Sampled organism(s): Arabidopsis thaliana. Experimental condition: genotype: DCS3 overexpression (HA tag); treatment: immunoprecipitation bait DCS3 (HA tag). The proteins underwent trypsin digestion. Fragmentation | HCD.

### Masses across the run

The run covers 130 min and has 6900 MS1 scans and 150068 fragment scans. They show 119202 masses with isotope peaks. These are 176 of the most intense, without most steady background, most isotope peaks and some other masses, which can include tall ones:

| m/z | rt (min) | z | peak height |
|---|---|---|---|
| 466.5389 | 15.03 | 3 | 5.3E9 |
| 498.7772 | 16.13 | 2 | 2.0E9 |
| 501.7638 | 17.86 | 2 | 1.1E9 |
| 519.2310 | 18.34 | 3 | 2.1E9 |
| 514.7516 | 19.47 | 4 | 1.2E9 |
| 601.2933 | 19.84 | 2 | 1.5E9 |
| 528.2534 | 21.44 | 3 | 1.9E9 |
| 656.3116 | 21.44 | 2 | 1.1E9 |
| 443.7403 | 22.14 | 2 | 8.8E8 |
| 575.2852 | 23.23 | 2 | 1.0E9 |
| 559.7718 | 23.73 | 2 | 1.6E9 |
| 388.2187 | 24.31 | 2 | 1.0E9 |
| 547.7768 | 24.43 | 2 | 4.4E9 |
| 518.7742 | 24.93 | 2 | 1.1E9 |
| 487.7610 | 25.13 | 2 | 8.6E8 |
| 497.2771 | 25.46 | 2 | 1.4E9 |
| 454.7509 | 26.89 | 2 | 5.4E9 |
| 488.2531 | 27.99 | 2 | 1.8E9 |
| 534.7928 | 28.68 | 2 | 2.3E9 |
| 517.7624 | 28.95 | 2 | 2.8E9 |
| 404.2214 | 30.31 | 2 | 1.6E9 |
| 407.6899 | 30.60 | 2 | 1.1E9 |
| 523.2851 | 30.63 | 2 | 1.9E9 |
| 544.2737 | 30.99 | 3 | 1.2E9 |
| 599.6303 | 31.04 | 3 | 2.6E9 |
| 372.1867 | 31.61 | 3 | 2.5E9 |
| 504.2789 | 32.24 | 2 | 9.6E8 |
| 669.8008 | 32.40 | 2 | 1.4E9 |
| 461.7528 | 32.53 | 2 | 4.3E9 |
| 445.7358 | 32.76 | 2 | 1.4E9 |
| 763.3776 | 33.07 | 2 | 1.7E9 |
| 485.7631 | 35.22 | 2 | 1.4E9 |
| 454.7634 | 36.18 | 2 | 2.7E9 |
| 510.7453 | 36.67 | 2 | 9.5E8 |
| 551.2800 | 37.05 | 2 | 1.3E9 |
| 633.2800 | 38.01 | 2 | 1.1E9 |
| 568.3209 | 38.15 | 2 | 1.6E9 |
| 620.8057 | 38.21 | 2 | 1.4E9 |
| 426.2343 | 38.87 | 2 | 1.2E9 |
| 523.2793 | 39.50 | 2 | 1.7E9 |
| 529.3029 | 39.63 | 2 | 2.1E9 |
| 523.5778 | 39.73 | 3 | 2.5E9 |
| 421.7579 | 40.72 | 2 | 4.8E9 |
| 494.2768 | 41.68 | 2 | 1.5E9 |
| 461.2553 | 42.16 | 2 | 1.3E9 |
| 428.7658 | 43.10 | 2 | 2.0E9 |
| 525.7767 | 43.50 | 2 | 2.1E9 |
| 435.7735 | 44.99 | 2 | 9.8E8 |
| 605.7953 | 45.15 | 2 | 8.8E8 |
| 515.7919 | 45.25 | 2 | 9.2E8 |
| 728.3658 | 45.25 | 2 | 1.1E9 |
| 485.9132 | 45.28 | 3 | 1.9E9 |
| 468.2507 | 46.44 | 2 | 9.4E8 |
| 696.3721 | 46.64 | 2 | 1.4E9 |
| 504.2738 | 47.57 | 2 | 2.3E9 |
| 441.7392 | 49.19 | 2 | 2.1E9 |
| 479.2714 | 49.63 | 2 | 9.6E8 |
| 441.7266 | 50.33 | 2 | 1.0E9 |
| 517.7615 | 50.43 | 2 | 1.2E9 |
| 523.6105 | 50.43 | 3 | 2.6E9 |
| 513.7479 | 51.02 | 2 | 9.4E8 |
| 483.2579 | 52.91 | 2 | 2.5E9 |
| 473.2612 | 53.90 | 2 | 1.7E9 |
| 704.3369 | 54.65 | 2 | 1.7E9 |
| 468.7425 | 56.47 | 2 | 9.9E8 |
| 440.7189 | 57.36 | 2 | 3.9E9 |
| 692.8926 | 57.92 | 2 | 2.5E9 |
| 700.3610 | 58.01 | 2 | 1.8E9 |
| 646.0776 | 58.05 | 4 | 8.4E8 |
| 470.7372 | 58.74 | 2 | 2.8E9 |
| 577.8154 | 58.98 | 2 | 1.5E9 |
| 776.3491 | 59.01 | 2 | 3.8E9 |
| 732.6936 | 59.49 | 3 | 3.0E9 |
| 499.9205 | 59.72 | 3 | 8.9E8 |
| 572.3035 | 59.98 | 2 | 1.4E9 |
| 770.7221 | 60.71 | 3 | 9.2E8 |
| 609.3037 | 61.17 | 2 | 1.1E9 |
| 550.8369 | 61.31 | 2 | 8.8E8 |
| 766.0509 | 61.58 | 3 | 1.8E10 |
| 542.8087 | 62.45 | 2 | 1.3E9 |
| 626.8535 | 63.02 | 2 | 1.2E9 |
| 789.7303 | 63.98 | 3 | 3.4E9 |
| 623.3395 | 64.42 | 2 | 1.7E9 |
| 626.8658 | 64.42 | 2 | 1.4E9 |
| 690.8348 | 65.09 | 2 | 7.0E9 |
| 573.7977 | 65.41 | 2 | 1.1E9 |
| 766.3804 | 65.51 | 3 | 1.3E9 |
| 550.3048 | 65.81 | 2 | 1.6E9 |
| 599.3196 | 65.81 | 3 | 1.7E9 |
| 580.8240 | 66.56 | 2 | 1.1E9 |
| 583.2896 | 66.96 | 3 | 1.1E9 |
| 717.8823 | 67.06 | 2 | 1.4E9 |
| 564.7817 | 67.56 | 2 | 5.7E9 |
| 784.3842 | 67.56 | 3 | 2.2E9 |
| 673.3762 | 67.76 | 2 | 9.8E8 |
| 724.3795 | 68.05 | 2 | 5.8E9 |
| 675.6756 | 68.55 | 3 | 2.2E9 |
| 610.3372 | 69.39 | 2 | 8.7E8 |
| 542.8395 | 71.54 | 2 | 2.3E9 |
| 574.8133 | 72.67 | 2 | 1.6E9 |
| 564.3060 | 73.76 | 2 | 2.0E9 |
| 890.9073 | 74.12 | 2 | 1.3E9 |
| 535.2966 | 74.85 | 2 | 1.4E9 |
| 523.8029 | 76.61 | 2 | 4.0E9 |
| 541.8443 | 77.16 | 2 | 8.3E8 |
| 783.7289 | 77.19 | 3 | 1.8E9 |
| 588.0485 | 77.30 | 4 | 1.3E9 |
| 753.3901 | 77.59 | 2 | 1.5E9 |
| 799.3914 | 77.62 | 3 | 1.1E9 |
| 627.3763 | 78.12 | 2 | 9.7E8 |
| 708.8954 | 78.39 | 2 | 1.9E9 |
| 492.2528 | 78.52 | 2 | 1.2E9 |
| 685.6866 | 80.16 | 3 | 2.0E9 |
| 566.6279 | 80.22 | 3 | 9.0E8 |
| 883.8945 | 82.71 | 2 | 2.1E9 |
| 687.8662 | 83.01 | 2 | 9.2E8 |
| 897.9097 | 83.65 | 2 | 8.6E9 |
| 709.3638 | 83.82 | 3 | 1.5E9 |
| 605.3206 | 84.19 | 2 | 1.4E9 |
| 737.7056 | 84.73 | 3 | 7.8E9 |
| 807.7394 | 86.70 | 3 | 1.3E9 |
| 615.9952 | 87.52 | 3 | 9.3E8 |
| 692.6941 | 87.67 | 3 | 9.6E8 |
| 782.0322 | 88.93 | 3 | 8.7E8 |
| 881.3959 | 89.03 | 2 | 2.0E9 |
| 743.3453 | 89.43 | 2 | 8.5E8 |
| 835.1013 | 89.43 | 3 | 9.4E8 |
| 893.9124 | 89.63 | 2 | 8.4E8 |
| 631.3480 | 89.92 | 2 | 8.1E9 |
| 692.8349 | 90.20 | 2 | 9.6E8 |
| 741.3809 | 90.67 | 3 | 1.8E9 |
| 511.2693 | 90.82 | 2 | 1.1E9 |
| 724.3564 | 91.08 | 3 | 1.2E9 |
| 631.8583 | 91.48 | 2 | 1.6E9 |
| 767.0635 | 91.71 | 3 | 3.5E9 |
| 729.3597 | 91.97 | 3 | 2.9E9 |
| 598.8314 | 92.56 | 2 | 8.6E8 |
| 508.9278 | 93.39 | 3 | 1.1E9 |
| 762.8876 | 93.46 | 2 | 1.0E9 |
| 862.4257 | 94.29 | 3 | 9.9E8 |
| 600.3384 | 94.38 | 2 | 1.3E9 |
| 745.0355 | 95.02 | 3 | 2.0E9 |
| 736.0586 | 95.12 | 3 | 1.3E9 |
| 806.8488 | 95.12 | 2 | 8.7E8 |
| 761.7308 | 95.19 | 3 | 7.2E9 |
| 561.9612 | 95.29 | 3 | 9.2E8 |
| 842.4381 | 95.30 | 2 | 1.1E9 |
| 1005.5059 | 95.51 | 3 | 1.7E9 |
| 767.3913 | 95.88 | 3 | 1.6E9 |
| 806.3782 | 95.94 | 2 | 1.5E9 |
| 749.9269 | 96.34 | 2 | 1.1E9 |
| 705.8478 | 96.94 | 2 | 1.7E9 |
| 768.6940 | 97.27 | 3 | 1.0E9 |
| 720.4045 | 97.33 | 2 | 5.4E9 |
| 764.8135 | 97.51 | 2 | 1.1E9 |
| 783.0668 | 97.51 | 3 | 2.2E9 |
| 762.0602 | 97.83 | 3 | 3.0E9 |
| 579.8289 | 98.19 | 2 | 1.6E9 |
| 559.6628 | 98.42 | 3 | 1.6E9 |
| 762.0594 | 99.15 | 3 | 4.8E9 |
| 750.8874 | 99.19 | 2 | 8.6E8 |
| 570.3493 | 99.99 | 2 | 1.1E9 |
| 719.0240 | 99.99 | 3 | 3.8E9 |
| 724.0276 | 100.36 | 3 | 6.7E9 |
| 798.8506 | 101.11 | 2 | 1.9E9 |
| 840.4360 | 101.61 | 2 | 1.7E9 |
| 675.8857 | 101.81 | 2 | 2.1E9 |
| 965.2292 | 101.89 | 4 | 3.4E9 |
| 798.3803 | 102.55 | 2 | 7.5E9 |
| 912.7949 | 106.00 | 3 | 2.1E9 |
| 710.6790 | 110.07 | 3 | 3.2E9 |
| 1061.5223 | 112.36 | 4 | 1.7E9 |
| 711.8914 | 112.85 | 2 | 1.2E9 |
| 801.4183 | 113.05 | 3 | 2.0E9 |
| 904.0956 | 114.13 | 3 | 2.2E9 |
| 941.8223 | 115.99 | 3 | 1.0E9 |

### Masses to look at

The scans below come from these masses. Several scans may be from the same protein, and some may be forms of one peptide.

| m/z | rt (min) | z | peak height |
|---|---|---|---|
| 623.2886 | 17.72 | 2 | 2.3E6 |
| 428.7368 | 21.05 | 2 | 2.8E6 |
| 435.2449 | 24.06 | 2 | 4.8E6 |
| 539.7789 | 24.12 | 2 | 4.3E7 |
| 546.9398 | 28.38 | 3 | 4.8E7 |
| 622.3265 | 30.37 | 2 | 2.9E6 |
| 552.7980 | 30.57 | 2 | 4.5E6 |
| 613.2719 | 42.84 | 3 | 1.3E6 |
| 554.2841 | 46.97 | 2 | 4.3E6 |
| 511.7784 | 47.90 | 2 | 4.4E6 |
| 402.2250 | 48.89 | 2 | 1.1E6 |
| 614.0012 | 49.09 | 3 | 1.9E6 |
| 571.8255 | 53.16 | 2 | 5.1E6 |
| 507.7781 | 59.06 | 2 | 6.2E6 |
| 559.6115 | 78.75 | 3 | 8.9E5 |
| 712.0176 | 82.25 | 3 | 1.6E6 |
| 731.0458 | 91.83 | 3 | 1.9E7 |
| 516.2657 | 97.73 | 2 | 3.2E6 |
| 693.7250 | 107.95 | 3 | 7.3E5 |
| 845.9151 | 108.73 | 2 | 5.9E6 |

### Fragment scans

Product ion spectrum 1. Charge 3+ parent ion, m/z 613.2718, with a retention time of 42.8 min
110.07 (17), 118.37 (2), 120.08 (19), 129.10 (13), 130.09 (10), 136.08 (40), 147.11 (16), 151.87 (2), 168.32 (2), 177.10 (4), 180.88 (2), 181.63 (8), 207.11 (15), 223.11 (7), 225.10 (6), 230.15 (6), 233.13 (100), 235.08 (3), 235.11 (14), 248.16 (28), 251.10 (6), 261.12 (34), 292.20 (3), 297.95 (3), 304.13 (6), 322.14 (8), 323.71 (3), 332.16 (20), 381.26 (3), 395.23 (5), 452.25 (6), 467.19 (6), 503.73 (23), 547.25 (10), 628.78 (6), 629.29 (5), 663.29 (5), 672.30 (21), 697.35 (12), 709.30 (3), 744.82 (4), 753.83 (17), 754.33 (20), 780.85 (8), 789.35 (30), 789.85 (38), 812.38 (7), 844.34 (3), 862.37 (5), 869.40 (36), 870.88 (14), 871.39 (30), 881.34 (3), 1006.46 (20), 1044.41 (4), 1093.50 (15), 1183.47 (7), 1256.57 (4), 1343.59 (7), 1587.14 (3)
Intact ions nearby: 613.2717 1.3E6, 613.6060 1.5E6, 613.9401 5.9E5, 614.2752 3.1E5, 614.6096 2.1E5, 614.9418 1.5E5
Candidates:
1. PYAYSYSHGDSSAGFTK 0.99
Matched peaks:
110.07 immonium H
120.08 immonium F
129.10 y1-H2O
130.09 y1-NH3
136.08 immonium Y
147.11 y1
207.11 internal-YA-CO
223.11 internal-YS-CO
225.10 internal-SH
230.15 y2-H2O
233.13 a2
235.11 internal-YA
248.16 y2
251.10 internal-YS
261.12 b2
304.13 internal-AYS-H2O
322.14 internal-AYS
332.16 b3
395.23 y3
452.25 y4
503.73 y10++
547.25 y11++
628.78 y12++
663.29 y13-H2O++
672.30 y13++
697.35 y7
744.82 y14-H2O++
753.83 y14++
754.33 y14++ isotope
789.35 y15++
789.85 y15++ isotope
812.38 y8
862.37 y16-NH3++
869.40 y9
870.88 y16++
1006.46 y10
1093.50 y11
1256.57 y12
1343.59 y13

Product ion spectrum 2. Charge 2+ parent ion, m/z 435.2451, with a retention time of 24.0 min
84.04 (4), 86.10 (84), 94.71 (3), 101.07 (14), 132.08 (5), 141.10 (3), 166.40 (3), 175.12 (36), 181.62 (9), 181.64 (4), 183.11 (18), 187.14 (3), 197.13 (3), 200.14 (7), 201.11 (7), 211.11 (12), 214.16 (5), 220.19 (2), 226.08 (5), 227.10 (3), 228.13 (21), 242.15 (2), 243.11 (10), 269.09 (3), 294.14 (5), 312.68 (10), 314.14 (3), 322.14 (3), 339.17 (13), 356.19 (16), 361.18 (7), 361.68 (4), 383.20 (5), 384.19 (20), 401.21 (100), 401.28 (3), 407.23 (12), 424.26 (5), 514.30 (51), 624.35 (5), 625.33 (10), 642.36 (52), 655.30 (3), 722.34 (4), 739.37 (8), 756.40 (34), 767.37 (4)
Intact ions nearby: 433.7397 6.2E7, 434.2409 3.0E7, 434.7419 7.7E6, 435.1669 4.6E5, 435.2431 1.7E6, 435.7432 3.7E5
Candidates:
1. LNQLPER 0.99
Matched peaks:
84.04 immonium E-H2O
86.10 immonium L/I
101.07 immonium Q
175.12 y1
200.14 a2
211.11 b2-NH3
214.16 internal-QL-CO
227.10 internal-PE
228.13 b2
242.15 internal-QL
243.11 internal-NQ
312.68 y5-H2O++
339.17 b3-NH3
356.19 b3
383.20 y3-H2O
384.19 y3-NH3
401.21 y3
514.30 y4
624.35 y5-H2O
625.33 y5-NH3
642.36 y5
739.37 y6-NH3
756.40 y6

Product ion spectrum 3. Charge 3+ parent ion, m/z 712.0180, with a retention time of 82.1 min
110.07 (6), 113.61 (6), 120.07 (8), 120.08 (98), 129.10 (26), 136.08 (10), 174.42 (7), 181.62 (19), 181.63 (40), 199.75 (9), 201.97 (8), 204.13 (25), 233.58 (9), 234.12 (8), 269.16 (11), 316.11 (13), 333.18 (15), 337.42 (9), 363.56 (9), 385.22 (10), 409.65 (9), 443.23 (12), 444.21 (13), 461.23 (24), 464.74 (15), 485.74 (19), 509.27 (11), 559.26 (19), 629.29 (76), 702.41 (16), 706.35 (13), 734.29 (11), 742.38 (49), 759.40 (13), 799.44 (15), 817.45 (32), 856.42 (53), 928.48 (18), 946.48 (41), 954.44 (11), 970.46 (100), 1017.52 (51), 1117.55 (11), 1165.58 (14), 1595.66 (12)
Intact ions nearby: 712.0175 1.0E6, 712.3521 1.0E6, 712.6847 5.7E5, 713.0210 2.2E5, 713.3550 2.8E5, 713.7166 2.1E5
Candidates:
1. RLDEDLNNFAEDLKQEGK 0.99
Matched peaks:
120.08 immonium F
129.10 y1-H2O
204.13 y2
316.11 internal-AED
333.18 y3
385.22 b3
443.23 y4-H2O
444.21 y4-NH3
461.23 y4
464.74 y8-H2O++
485.74 b8++
559.26 b9++
629.29 b5
702.41 y6
706.35 p-NH3+++
742.38 b6
817.45 y7
856.42 b7
928.48 y8-H2O
946.48 y8
970.46 b8
1017.52 y9

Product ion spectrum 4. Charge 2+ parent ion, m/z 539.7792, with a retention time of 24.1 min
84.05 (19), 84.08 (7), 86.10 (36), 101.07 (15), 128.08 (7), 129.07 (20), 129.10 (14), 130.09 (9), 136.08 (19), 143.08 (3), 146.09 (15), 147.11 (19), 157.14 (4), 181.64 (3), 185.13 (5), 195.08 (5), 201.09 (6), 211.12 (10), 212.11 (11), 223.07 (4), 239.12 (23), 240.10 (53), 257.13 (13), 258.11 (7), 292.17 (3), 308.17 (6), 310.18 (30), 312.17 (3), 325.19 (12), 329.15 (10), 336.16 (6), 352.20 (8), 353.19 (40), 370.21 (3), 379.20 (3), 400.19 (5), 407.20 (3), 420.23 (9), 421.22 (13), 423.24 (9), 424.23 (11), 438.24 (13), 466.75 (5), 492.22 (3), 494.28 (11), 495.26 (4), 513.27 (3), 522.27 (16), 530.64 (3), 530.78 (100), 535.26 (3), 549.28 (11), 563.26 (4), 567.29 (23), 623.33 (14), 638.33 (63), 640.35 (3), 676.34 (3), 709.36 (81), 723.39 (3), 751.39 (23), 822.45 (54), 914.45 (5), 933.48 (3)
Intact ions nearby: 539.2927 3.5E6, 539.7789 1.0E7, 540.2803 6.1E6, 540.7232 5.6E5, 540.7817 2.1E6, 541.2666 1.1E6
Candidates:
1. QQIAVDGGYK 0.75
Matched peaks:
84.05 immonium Q-NH3
84.08 immonium K-NH3
86.10 immonium L/I
101.07 a1
129.10 y1-H2O
130.09 y1-NH3
136.08 immonium Y
147.11 y1
157.14 internal-IA-CO
185.13 internal-IA
239.12 b2-H2O
240.10 b2-NH3
257.13 b2
292.17 y2-H2O
310.18 y2
329.15 internal-VDGG
352.20 b3-H2O
353.19 b3-NH3
370.21 b3
407.20 y4-NH3
423.24 b4-H2O
424.23 y4
466.75 y9-H2O++
530.78 p-H2O++
638.33 y6
709.36 y7
751.39 b8-H2O
822.45 y8
914.45 b9-H2O
933.48 y9-NH3

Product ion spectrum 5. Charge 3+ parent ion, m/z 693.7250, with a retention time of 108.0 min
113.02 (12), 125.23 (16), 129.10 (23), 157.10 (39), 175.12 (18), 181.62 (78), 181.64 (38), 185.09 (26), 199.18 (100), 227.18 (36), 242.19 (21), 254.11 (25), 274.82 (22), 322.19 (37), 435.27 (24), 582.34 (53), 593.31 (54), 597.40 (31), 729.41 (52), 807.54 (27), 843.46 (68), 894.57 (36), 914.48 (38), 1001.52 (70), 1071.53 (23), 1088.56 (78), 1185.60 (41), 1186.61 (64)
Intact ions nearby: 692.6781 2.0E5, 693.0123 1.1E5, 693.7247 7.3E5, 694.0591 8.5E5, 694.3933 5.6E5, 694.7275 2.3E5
Candidates:
1. LILKEPISPSSANFFLFR 0.99
Matched peaks:
157.10 internal-SP-CO
175.12 y1
185.09 internal-SP
199.18 a2
227.18 b2
242.19 internal-LK
322.19 y2
435.27 y3
582.34 y4
593.31 y10++
597.40 b5
729.41 y5
807.54 b7
843.46 y6
894.57 b8
914.48 y7
1001.52 y8
1071.53 y9-NH3
1088.56 y9
1185.60 y10

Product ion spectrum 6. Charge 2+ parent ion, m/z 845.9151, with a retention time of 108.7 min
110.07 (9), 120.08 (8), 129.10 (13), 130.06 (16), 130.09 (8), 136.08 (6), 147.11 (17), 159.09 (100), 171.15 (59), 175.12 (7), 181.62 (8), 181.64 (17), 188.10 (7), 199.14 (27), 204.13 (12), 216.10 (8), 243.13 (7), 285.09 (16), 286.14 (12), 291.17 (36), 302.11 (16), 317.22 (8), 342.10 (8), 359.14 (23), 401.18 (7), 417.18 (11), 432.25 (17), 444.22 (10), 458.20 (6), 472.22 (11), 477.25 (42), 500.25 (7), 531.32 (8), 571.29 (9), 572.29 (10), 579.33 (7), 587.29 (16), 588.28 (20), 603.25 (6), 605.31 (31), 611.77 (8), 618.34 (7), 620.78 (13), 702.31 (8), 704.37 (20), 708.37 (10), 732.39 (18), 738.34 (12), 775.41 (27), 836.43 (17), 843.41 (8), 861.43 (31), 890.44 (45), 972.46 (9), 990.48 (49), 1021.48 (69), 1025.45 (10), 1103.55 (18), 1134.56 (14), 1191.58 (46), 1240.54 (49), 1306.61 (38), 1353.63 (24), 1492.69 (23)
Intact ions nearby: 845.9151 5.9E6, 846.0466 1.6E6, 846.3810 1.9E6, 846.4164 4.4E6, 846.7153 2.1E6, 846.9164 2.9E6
Candidates:
1. VVWDGLMDAVQWSGK 0.99
Matched peaks:
129.10 y1-H2O
130.09 y1-NH3
147.11 y1
159.09 immonium W
171.15 a2
199.14 b2
204.13 y2
286.14 internal-DGL
291.17 y3
302.11 internal-WD
359.14 internal-WDG
401.18 internal-VWD
417.18 internal-DGLM
458.20 internal-VWDG
472.22 internal-WDGL
477.25 y4
500.25 b4
587.29 y5-H2O
588.28 y5-NH3
605.31 y5
704.37 y6
738.34 y13-NH3++
775.41 y7
890.44 y8
1021.48 y9
1134.56 y10
1191.58 y11
1306.61 y12
1492.69 y13

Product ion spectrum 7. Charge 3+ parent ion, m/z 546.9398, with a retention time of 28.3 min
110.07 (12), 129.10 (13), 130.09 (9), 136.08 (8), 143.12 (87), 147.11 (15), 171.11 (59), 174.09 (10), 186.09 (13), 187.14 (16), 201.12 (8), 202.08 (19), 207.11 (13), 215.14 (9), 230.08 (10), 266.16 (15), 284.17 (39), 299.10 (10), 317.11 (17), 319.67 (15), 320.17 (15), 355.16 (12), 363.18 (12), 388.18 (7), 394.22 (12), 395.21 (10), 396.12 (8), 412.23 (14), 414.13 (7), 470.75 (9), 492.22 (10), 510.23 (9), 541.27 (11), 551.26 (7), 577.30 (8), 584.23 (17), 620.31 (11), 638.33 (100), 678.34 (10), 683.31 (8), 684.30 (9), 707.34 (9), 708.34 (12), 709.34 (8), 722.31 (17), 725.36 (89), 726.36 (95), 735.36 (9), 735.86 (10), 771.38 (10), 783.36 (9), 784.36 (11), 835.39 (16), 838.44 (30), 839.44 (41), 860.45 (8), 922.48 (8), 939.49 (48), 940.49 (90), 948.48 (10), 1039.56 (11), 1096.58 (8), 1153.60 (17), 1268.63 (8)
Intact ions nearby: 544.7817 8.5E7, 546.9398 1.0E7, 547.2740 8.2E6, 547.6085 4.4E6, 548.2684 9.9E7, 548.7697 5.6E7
Candidates:
1. VANSDGGVTLSPEQHK 0.99
Matched peaks:
110.07 immonium H
129.10 y1-H2O
130.09 y1-NH3
143.12 a2
147.11 y1
171.11 b2
174.09 internal-NS-CO
186.09 internal-AN
187.14 internal-TL-CO
201.12 internal-VT
202.08 internal-NS
215.14 internal-TL
230.08 internal-DGG
266.16 y2-H2O
284.17 y2
299.10 internal-NSD-H2O
317.11 internal-NSD
319.67 y5++
355.16 b4-NH3
363.18 y6++
394.22 y3-H2O
412.23 y3
492.22 internal-PEQH
541.27 y4
584.23 b7-NH3
620.31 y5-H2O
638.33 y5
707.34 y6-H2O
725.36 y6
783.36 b9-H2O
838.44 y7
939.49 y8

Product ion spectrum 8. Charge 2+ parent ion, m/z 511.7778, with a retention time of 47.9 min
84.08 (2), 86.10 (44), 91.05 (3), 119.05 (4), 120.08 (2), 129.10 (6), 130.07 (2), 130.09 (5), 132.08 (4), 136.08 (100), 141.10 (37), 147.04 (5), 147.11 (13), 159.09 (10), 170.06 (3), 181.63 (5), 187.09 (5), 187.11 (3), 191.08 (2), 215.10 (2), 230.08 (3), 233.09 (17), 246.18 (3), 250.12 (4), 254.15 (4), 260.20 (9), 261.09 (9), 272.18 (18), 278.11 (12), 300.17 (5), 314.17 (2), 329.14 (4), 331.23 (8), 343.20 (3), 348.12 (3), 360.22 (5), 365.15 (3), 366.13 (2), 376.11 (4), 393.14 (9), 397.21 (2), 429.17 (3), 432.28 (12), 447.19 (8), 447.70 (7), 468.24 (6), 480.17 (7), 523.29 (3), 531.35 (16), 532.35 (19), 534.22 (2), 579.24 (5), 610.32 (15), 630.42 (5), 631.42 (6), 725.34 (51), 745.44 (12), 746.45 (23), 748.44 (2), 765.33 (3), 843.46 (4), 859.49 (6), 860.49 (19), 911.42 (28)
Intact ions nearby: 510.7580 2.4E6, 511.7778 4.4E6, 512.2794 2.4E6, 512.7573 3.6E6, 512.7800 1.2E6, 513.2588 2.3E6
Candidates:
1. YNDVVTALK 0.99
Matched peaks:
84.08 immonium K-NH3
86.10 immonium L/I
129.10 y1-H2O
130.09 y1-NH3
136.08 immonium Y
147.11 y1
187.11 internal-DV-CO
215.10 internal-DV
230.08 internal-ND
250.12 a2
260.20 y2
261.09 b2-NH3
278.11 b2
314.17 internal-DVV
329.14 internal-NDV
331.23 y3
365.15 a3
376.11 b3-NH3
393.14 b3
432.28 y4
531.35 y5
630.42 y6
745.44 y7
859.49 y8
Looks chimeric with: IWDSYNVK [z=2] - y2 246.18, b2 300.17, y3 360.22, y4 523.29, y5 610.32, y6 725.34, y7 911.42

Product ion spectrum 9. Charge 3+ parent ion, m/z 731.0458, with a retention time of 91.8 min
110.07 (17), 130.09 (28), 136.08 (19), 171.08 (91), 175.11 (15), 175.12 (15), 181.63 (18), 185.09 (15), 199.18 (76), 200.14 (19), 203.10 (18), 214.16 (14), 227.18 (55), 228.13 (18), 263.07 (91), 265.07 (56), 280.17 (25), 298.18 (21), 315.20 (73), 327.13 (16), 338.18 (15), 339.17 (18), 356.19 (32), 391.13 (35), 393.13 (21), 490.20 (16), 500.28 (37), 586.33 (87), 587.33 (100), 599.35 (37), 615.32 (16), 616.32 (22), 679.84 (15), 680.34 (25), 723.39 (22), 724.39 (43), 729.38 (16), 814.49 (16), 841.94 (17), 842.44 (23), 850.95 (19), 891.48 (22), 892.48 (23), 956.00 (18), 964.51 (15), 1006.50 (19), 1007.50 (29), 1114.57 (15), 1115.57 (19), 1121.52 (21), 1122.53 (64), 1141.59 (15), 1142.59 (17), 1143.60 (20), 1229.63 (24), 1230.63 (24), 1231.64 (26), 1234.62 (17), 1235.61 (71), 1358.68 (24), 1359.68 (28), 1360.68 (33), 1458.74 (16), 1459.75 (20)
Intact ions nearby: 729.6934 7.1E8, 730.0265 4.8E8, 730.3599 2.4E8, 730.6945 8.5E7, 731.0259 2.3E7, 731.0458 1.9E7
Candidates: no reliable match

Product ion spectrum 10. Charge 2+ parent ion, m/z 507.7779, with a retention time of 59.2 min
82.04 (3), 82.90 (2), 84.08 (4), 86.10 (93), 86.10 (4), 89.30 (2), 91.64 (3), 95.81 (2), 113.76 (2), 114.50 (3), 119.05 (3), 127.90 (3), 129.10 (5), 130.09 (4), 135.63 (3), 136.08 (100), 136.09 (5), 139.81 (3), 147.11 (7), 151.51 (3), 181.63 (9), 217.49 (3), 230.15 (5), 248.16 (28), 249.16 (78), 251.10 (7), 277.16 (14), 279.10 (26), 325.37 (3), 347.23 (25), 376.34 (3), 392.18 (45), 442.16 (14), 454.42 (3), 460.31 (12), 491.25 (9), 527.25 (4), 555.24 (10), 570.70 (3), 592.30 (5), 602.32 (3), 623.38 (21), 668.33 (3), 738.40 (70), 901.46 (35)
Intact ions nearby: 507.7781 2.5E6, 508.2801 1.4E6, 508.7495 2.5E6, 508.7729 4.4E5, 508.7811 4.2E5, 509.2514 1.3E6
Candidates:
1. LYDYLVTK 0.99
Matched peaks:
84.08 immonium K-NH3
86.10 immonium L/I
129.10 y1-H2O
130.09 y1-NH3
136.08 immonium Y
147.11 y1
230.15 y2-H2O
248.16 y2
249.16 a2
251.10 internal-YD-CO
277.16 b2
279.10 internal-YD
347.23 y3
392.18 b3
442.16 internal-YDY
460.31 y4
491.25 internal-DYLV
527.25 a4
555.24 b4
623.38 y5
668.33 b5
738.40 y6
901.46 y7

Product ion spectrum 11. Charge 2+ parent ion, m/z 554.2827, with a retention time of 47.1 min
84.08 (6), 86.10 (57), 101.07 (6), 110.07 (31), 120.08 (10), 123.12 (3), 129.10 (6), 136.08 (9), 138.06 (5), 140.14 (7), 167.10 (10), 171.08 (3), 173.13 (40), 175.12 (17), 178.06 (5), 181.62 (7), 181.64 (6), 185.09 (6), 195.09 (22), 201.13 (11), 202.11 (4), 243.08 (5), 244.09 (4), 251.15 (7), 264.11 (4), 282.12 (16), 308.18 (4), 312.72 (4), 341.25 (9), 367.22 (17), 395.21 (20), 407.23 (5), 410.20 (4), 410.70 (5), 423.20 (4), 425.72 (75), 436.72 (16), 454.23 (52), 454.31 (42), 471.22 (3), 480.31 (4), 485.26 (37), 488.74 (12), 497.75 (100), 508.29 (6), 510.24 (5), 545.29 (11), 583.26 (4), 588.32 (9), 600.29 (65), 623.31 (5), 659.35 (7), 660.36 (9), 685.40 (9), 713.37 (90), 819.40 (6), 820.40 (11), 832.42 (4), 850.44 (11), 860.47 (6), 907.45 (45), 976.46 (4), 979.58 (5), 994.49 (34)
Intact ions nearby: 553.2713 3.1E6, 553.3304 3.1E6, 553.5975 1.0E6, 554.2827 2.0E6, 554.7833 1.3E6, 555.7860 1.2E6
Candidates:
1. ISGHLDFYR 0.99
Matched peaks:
86.10 immonium L/I
110.07 immonium H
120.08 immonium F
136.08 immonium Y
167.10 internal-GH-CO
173.13 a2
175.12 y1
195.09 internal-GH
201.13 b2
251.15 internal-HL
264.11 internal-SGH-H2O
282.12 internal-SGH
308.18 internal-GHL
367.22 a4
395.21 b4
425.72 y6++
454.23 y7++
485.26 y3
488.74 y8-H2O++
497.75 y8++
508.29 b5
545.29 p-H2O++
583.26 y4-NH3
600.29 y4
713.37 y5
832.42 y6-H2O
850.44 y6
907.45 y7
994.49 y8

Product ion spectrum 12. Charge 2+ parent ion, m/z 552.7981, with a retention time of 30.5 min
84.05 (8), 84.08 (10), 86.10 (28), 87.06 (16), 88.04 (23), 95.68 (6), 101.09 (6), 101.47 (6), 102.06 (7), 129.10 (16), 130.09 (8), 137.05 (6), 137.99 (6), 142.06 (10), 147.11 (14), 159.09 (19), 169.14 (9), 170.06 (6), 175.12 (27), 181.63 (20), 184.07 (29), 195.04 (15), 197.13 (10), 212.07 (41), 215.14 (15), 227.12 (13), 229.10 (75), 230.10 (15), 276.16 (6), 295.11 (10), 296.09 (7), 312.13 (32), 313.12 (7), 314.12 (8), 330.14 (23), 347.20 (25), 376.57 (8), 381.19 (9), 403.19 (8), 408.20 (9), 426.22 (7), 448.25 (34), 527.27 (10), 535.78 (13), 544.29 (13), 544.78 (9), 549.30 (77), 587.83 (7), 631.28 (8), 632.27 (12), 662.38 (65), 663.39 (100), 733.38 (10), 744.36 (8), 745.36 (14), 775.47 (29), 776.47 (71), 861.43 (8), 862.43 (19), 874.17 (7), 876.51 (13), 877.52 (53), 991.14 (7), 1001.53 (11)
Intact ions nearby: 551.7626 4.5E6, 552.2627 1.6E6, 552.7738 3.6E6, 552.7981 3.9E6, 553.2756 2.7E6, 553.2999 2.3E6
Candidates:
1. NNTLITTAEK 0.99
Matched peaks:
84.05 immonium E-H2O
84.08 immonium K-NH3
86.10 immonium L/I
87.06 a1
102.06 immonium E
129.10 y1-H2O
130.09 y1-NH3
147.11 y1
197.13 internal-TL-H2O
212.07 b2-NH3
215.14 internal-TL
229.10 b2
276.16 y2
312.13 b3-H2O
313.12 b3-NH3
330.14 b3
347.20 y3
403.19 internal-TTAE
448.25 y4
544.29 p-NH3++
549.30 y5
662.38 y6
775.47 y7

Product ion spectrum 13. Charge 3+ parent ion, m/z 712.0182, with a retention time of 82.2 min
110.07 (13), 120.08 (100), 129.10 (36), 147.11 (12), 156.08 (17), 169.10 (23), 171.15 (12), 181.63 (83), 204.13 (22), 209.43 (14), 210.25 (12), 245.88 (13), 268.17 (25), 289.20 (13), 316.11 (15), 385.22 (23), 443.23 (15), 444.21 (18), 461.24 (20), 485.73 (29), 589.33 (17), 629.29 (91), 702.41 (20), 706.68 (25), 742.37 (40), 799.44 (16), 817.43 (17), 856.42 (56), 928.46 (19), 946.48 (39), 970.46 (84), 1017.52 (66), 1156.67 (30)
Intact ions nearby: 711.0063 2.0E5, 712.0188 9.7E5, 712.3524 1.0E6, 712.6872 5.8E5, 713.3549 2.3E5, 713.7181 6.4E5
The same precursor as scan 3 and at about the same time. Shared peaks include that scan's b8, b8++, y2, y4, y6, y7, y8 and y9.
Candidates:
1. RLDEDLNNFAEDLKQEGK 0.99
Matched peaks:
120.08 immonium F
129.10 y1-H2O
147.11 y1
204.13 y2
316.11 internal-AED
385.22 b3
443.23 y4-H2O
444.21 y4-NH3
461.24 y4
485.73 b8++
589.33 y5
629.29 b5
702.41 y6
742.37 b6
799.44 y7-H2O
817.43 y7
856.42 b7
928.46 y8-H2O
946.48 y8
970.46 b8
1017.52 y9

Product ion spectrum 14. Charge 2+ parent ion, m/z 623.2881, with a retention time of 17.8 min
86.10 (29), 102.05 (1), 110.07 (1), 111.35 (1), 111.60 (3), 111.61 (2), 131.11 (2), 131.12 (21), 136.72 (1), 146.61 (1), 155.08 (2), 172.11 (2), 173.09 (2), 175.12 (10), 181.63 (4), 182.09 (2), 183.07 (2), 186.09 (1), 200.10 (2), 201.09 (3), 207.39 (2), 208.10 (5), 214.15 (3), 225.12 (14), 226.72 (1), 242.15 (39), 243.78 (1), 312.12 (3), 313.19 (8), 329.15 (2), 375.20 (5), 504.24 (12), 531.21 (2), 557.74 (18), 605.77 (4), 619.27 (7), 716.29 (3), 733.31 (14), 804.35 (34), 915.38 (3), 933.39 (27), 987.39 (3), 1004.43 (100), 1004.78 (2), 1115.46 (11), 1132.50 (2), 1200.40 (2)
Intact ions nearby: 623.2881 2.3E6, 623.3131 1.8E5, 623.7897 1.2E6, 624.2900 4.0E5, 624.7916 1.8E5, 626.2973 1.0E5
Candidates:
1. IQAEANDEAER 0.99
Matched peaks:
86.10 immonium L/I
102.05 immonium E
172.11 internal-QA-CO
173.09 internal-AE-CO
175.12 y1
183.07 internal-AE-H2O
186.09 internal-AN
200.10 internal-QA
201.09 internal-AE
214.15 a2
225.12 b2-NH3
242.15 b2
313.19 b3
329.15 internal-QAE
375.20 y3
504.24 y4
557.74 y10-H2O++
619.27 y5
716.29 y6-NH3
733.31 y6
804.35 y7
915.38 y8-H2O
933.39 y8
987.39 y9-NH3
1004.43 y9
1115.46 y10-NH3

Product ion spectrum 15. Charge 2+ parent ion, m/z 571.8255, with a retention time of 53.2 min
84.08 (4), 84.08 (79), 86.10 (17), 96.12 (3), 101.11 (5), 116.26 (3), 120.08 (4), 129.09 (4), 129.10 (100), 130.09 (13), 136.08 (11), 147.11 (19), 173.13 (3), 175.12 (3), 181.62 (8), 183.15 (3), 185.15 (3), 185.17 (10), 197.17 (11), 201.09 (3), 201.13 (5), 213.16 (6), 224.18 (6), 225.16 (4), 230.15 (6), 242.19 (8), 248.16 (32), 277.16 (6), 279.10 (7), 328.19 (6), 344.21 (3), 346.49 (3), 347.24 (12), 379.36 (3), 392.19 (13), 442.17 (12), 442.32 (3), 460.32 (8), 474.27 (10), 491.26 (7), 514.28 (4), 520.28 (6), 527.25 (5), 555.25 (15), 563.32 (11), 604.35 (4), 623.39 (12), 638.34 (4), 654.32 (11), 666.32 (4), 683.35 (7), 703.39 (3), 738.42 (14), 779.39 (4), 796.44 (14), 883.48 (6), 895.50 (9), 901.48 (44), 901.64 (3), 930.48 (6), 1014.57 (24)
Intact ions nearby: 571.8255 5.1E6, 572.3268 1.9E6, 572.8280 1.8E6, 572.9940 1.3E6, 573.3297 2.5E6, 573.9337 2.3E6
Against scan 10, this peptide measures about 128.10 Da heavier. Recurring here: scan 10's y1, y2, y3, y4, y5, y6 and y7. Shifted by that mass: scan 10's b3 to 520.28 (b4 here), b4 to 683.35 (b5 here), b5 to 796.44 (b6 here).
Candidates:
1. KLYDYLVTK 0.99
Matched peaks:
84.08 immonium K-NH3
86.10 immonium L/I
101.11 a1
129.10 y1-H2O
130.09 y1-NH3
136.08 immonium Y
147.11 y1
173.13 internal-VT-CO
185.17 internal-LV-CO
201.13 internal-VT
213.16 internal-LV
224.18 b2-H2O
225.16 b2-NH3
230.15 y2-H2O
242.19 b2
248.16 y2
277.16 internal-LY
279.10 internal-YD
347.24 y3
392.19 internal-LYD
442.17 internal-YDY
460.32 y4
491.26 internal-DYLV
520.28 b4
555.25 internal-LYDY
563.32 p-NH3++
623.39 y5
666.32 b5-NH3
683.35 b5
738.42 y6
779.39 b6-NH3
796.44 b6
883.48 y7-H2O
895.50 b7
901.48 y7
1014.57 y8

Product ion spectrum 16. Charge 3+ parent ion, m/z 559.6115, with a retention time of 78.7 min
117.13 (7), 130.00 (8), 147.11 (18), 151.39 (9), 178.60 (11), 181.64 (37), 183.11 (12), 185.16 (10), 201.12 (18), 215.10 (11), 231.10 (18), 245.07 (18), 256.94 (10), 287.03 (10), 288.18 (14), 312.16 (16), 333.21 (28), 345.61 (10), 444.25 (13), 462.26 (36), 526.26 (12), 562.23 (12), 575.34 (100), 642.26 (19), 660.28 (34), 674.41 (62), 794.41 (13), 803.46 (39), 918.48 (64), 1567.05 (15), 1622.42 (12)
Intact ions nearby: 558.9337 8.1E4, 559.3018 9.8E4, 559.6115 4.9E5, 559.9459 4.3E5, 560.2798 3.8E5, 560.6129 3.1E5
Candidates:
1. VTEESNVDEVIESVK 0.99
Matched peaks:
147.11 y1
183.11 b2-H2O
201.12 b2
215.10 internal-VD
231.10 internal-TE
288.18 y5++
312.16 b3-H2O
333.21 y3
444.25 y4-H2O
462.26 y4
575.34 y5
642.26 b6-H2O
660.28 b6
674.41 y6
803.46 y7
918.48 y8

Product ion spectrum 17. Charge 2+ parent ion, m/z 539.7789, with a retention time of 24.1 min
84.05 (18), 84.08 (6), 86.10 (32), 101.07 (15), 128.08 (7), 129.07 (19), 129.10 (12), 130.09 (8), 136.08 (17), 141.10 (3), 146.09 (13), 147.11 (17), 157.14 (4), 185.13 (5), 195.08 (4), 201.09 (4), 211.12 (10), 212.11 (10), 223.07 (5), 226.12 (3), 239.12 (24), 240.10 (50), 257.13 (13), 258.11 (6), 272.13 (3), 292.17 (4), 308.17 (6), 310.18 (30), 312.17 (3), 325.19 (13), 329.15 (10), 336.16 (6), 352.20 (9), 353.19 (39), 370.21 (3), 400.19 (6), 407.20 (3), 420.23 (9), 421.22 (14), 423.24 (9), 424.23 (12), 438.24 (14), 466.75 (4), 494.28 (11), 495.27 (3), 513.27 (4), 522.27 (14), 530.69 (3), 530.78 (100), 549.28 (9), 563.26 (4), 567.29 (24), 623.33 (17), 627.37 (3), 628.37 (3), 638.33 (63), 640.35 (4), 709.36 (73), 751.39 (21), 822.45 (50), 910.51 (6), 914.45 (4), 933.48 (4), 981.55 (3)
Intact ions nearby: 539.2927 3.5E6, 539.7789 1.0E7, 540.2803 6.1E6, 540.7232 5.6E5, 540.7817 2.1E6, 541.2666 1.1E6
Candidates:
1. QQIAVDGGYK 0.75
Matched peaks:
84.05 immonium Q-NH3
84.08 immonium K-NH3
86.10 immonium L/I
101.07 a1
129.10 y1-H2O
130.09 y1-NH3
136.08 immonium Y
147.11 y1
157.14 internal-IA-CO
185.13 internal-IA
239.12 b2-H2O
240.10 b2-NH3
257.13 b2
272.13 internal-VDG
292.17 y2-H2O
310.18 y2
329.15 internal-VDGG
352.20 b3-H2O
353.19 b3-NH3
370.21 b3
407.20 y4-NH3
423.24 b4-H2O
424.23 y4
466.75 y9-H2O++
530.78 p-H2O++
638.33 y6
709.36 y7
751.39 b8-H2O
822.45 y8
914.45 b9-H2O
933.48 y9-NH3

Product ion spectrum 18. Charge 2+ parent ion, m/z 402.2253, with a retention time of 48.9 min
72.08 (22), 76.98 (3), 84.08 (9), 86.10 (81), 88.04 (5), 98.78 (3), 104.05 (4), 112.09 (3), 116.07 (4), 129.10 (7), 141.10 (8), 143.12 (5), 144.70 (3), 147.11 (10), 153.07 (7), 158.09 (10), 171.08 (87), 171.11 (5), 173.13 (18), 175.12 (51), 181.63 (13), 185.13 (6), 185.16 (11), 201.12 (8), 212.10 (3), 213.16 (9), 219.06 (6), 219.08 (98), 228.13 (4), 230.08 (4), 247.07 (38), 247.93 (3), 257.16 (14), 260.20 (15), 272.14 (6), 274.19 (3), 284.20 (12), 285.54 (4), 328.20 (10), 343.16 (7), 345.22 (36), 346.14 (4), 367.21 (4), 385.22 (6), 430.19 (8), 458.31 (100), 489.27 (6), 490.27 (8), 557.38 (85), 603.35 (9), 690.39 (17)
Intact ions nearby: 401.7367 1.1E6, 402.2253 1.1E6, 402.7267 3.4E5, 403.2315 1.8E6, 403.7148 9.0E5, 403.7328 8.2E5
Candidates:
1. DMVIAVR 0.98
Matched peaks:
72.08 immonium V
86.10 immonium L/I
88.04 a1
104.05 immonium M
112.09 immonium R-NH3
143.12 internal-AV-CO
158.09 y1-NH3
171.11 internal-AV
175.12 y1
185.13 internal-IA
185.16 internal-VI-CO
213.16 internal-VI
219.08 a2
247.07 b2
257.16 y2-NH3
274.19 y2
284.20 internal-VIA
328.20 y3-NH3
345.22 y3
346.14 b3
458.31 y4
557.38 y5

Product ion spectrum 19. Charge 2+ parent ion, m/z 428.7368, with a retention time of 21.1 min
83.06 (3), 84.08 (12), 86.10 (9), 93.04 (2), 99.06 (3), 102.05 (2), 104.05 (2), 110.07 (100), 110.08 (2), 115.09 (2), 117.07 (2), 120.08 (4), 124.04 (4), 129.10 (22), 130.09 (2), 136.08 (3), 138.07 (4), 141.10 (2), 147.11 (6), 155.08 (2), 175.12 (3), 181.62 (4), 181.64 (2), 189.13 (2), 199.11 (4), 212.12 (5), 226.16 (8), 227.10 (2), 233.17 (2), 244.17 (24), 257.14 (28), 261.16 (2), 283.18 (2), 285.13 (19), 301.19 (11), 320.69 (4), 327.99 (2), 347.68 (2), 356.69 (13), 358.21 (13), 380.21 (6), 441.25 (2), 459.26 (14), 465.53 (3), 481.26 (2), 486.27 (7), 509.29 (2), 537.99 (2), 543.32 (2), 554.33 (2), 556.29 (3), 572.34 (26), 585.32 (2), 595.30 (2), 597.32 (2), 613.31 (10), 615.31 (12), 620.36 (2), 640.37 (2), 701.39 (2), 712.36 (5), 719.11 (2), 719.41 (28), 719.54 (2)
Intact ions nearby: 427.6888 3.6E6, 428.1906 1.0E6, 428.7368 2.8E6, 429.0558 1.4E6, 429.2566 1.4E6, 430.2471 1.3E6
Candidates:
1. HFLTGGPK 0.99
Matched peaks:
84.08 immonium K-NH3
86.10 immonium L/I
110.07 immonium H
120.08 immonium F
129.10 y1-H2O
130.09 y1-NH3
147.11 y1
155.08 internal-GP
226.16 y2-H2O
233.17 internal-FL-CO
244.17 y2
257.14 a2
261.16 internal-FL
283.18 y3-H2O
285.13 b2
301.19 y3
358.21 y4
380.21 b3-H2O
459.26 y5
481.26 b4-H2O
554.33 y6-H2O
556.29 b5
572.34 y6
585.32 a6
595.30 b6-H2O
613.31 b6
719.41 y7

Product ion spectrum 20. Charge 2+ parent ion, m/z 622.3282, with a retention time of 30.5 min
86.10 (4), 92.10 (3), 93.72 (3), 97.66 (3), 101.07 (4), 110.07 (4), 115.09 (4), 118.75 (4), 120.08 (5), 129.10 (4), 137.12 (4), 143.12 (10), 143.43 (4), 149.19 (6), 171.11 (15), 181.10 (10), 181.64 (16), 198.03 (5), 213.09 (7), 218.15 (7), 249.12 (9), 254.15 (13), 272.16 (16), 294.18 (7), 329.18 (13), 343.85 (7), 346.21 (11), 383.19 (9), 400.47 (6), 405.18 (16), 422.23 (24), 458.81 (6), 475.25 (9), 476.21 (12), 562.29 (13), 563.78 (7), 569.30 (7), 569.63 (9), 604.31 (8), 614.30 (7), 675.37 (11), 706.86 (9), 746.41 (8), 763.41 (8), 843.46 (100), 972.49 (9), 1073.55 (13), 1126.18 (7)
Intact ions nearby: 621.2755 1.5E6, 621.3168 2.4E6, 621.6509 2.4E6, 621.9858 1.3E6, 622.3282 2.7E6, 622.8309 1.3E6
Candidates:
1. VATEPAISSSGPK 0.99
Matched peaks:
86.10 immonium L/I
129.10 y1-H2O
143.12 a2
171.11 b2
254.15 b3-H2O
272.16 b3
329.18 y7-H2O++
383.19 b4-H2O
422.23 y9++
475.25 y5
562.29 y6
563.78 y12-H2O++
569.30 b6
675.37 y7
746.41 y8
843.46 y9
972.49 y10
1073.55 y11

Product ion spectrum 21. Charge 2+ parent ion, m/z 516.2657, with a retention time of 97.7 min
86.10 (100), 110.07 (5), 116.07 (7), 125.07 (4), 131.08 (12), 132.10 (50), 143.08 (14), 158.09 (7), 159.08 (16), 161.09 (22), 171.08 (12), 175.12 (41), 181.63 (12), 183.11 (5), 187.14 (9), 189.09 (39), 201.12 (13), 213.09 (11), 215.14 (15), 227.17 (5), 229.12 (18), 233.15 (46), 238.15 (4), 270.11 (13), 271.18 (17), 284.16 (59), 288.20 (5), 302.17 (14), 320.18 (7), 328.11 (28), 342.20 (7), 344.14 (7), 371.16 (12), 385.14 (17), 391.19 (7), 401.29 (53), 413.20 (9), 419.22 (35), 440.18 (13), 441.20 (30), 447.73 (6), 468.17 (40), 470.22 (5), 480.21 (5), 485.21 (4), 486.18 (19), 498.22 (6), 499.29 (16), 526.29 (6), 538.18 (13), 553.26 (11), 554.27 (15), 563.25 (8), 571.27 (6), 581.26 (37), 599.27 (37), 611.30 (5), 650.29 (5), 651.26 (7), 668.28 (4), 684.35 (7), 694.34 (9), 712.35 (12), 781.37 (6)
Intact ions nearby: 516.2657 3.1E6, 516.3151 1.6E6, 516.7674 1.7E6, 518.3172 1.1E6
Candidates:
1. TGPDDLISTL 0.99
Matched peaks:
86.10 immonium L/I
131.08 a2
132.10 y1
159.08 b2
215.14 y2-H2O
233.15 y2
270.11 internal-GPD
302.17 y3-H2O
320.18 y3
328.11 internal-PDD
342.20 internal-DLI
344.14 internal-DDL
371.16 b4
385.14 internal-GPDD
441.20 internal-PDDL
468.17 b5-H2O
486.18 b5
571.27 a6
581.26 b6-H2O
599.27 b6
684.35 a7
694.34 b7-H2O
712.35 b7
781.37 b8-H2O

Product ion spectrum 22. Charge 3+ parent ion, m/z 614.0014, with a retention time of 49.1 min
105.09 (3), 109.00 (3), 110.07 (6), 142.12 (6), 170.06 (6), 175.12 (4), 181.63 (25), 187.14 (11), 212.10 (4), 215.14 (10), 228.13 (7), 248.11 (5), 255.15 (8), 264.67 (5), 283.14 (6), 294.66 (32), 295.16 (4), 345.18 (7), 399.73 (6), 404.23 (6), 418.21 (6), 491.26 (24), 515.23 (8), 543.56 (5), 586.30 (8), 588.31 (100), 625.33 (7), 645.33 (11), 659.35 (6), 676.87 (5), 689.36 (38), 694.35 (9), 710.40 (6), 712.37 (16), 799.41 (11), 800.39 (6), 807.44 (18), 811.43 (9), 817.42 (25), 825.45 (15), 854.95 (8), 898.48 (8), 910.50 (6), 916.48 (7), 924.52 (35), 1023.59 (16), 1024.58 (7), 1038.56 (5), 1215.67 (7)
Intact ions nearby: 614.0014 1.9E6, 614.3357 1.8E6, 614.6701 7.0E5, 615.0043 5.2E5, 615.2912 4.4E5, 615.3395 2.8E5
Candidates:
1. ITSSVHSIVVQTPSGTAR 0.99
Matched peaks:
110.07 immonium H
175.12 y1
187.14 a2
215.14 b2
228.13 internal-VQ
294.66 y6++
345.18 y7++
404.23 y4
491.26 y5
588.31 y6
625.33 b6
676.87 y13++
689.36 y7
694.35 b7-H2O
712.37 b7
799.41 y8-H2O
800.39 y8-NH3
807.44 b8-H2O
817.42 y8
825.45 b8
854.95 y17-H2O++
898.48 y9-H2O
916.48 y9
924.52 b9
1023.59 b10
1215.67 y12

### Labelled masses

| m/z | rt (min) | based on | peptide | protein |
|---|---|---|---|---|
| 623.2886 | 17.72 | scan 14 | IQAEANDEAER | Pentatricopeptide repeat (PPR) superfamily protein (A0A178WJJ1) |
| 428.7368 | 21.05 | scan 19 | HFLTGGPK | VPS35A |
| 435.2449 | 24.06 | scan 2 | LNQLPER | Pentatricopeptide repeat (PPR) superfamily protein (A0A178WJJ1) |
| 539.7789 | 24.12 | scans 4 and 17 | QQIAVDGGYK (uncertain) | - |
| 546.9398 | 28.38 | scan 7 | VANSDGGVTLSPEQHK | PAP8 |
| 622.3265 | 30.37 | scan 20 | VATEPAISSSGPK | EMB2761 |
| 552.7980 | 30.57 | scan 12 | NNTLITTAEK | VPS35A |
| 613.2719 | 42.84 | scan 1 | PYAYSYSHGDSSAGFTK | Transmembrane protein (A0A1I9LQC2) |
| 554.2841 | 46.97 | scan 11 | ISGHLDFYR | EMB2761 |
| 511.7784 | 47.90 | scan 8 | YNDVVTALK | VPS35A |
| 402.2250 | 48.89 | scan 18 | DMVIAVR | Transmembrane protein (A0A1I9LQC2) |
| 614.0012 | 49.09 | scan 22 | ITSSVHSIVVQTPSGTAR | Pentatricopeptide repeat (PPR) superfamily protein (A0A178WJJ1) |
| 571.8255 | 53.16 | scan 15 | KLYDYLVTK | Nucleolar protein 56 (A0A178WNA8) |
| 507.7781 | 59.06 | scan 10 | LYDYLVTK | Nucleolar protein 56 (A0A178WNA8) |
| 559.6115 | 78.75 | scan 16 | VTEESNVDEVIESVK | Gb|AAD26879.1 (Q9FG63) |
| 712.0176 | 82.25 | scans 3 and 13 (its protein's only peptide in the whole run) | RLDEDLNNFAEDLKQEGK | ING2 (rests on one peptide) |
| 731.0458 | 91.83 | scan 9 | unknown | - |
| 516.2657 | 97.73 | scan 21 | TGPDDLISTL | PAP8 |
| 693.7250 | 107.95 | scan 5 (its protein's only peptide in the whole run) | LILKEPISPSSANFFLFR | ND1 (rests on one peptide) |
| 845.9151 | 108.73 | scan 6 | VVWDGLMDAVQWSGK | Gb|AAD26879.1 (Q9FG63) |

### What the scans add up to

- Scans 1 and 18: 2 peptides of Transmembrane protein (At3g28720, A0A1I9LQC2). These scans cover residues 263-279 and 510-516 of its 736 residues.
- Scans 2, 14 and 22: 3 peptides of Pentatricopeptide repeat (PPR) superfamily protein (AXX17_At1g57940, A0A178WJJ1). These scans cover residues 275-292, 420-426 and 556-566 of its 572 residues.
- Scans 6 and 16: 2 peptides of Gb|AAD26879.1 (Q9FG63). These scans cover residues 282-296 and 312-326 of its 429 residues.
- Scans 7 and 21: 2 peptides of Probable plastid-lipid-associated protein 8, chloroplastic (PAP8, Q941D3). These scans cover residues 63-72 and 76-91 of its 239 residues.
- Scans 8, 12 and 19: 3 peptides of Vacuolar protein sorting-associated protein 35A (VPS35A, Q7X659). These scans cover residues 403-411, 441-450 and 510-517 of its 787 residues.
- Scans 10 and 15: 2 peptides of Nucleolar protein 56 (At1g56110, A0A178WNA8). These scans cover residues 283-291 of its 522 residues.
- Scans 11 and 20: 2 peptides of Threonine--tRNA ligase, chloroplastic/mitochondrial 2 (EMB2761, F4IFC5). These scans cover residues 49-61 and 318-326 of its 650 residues.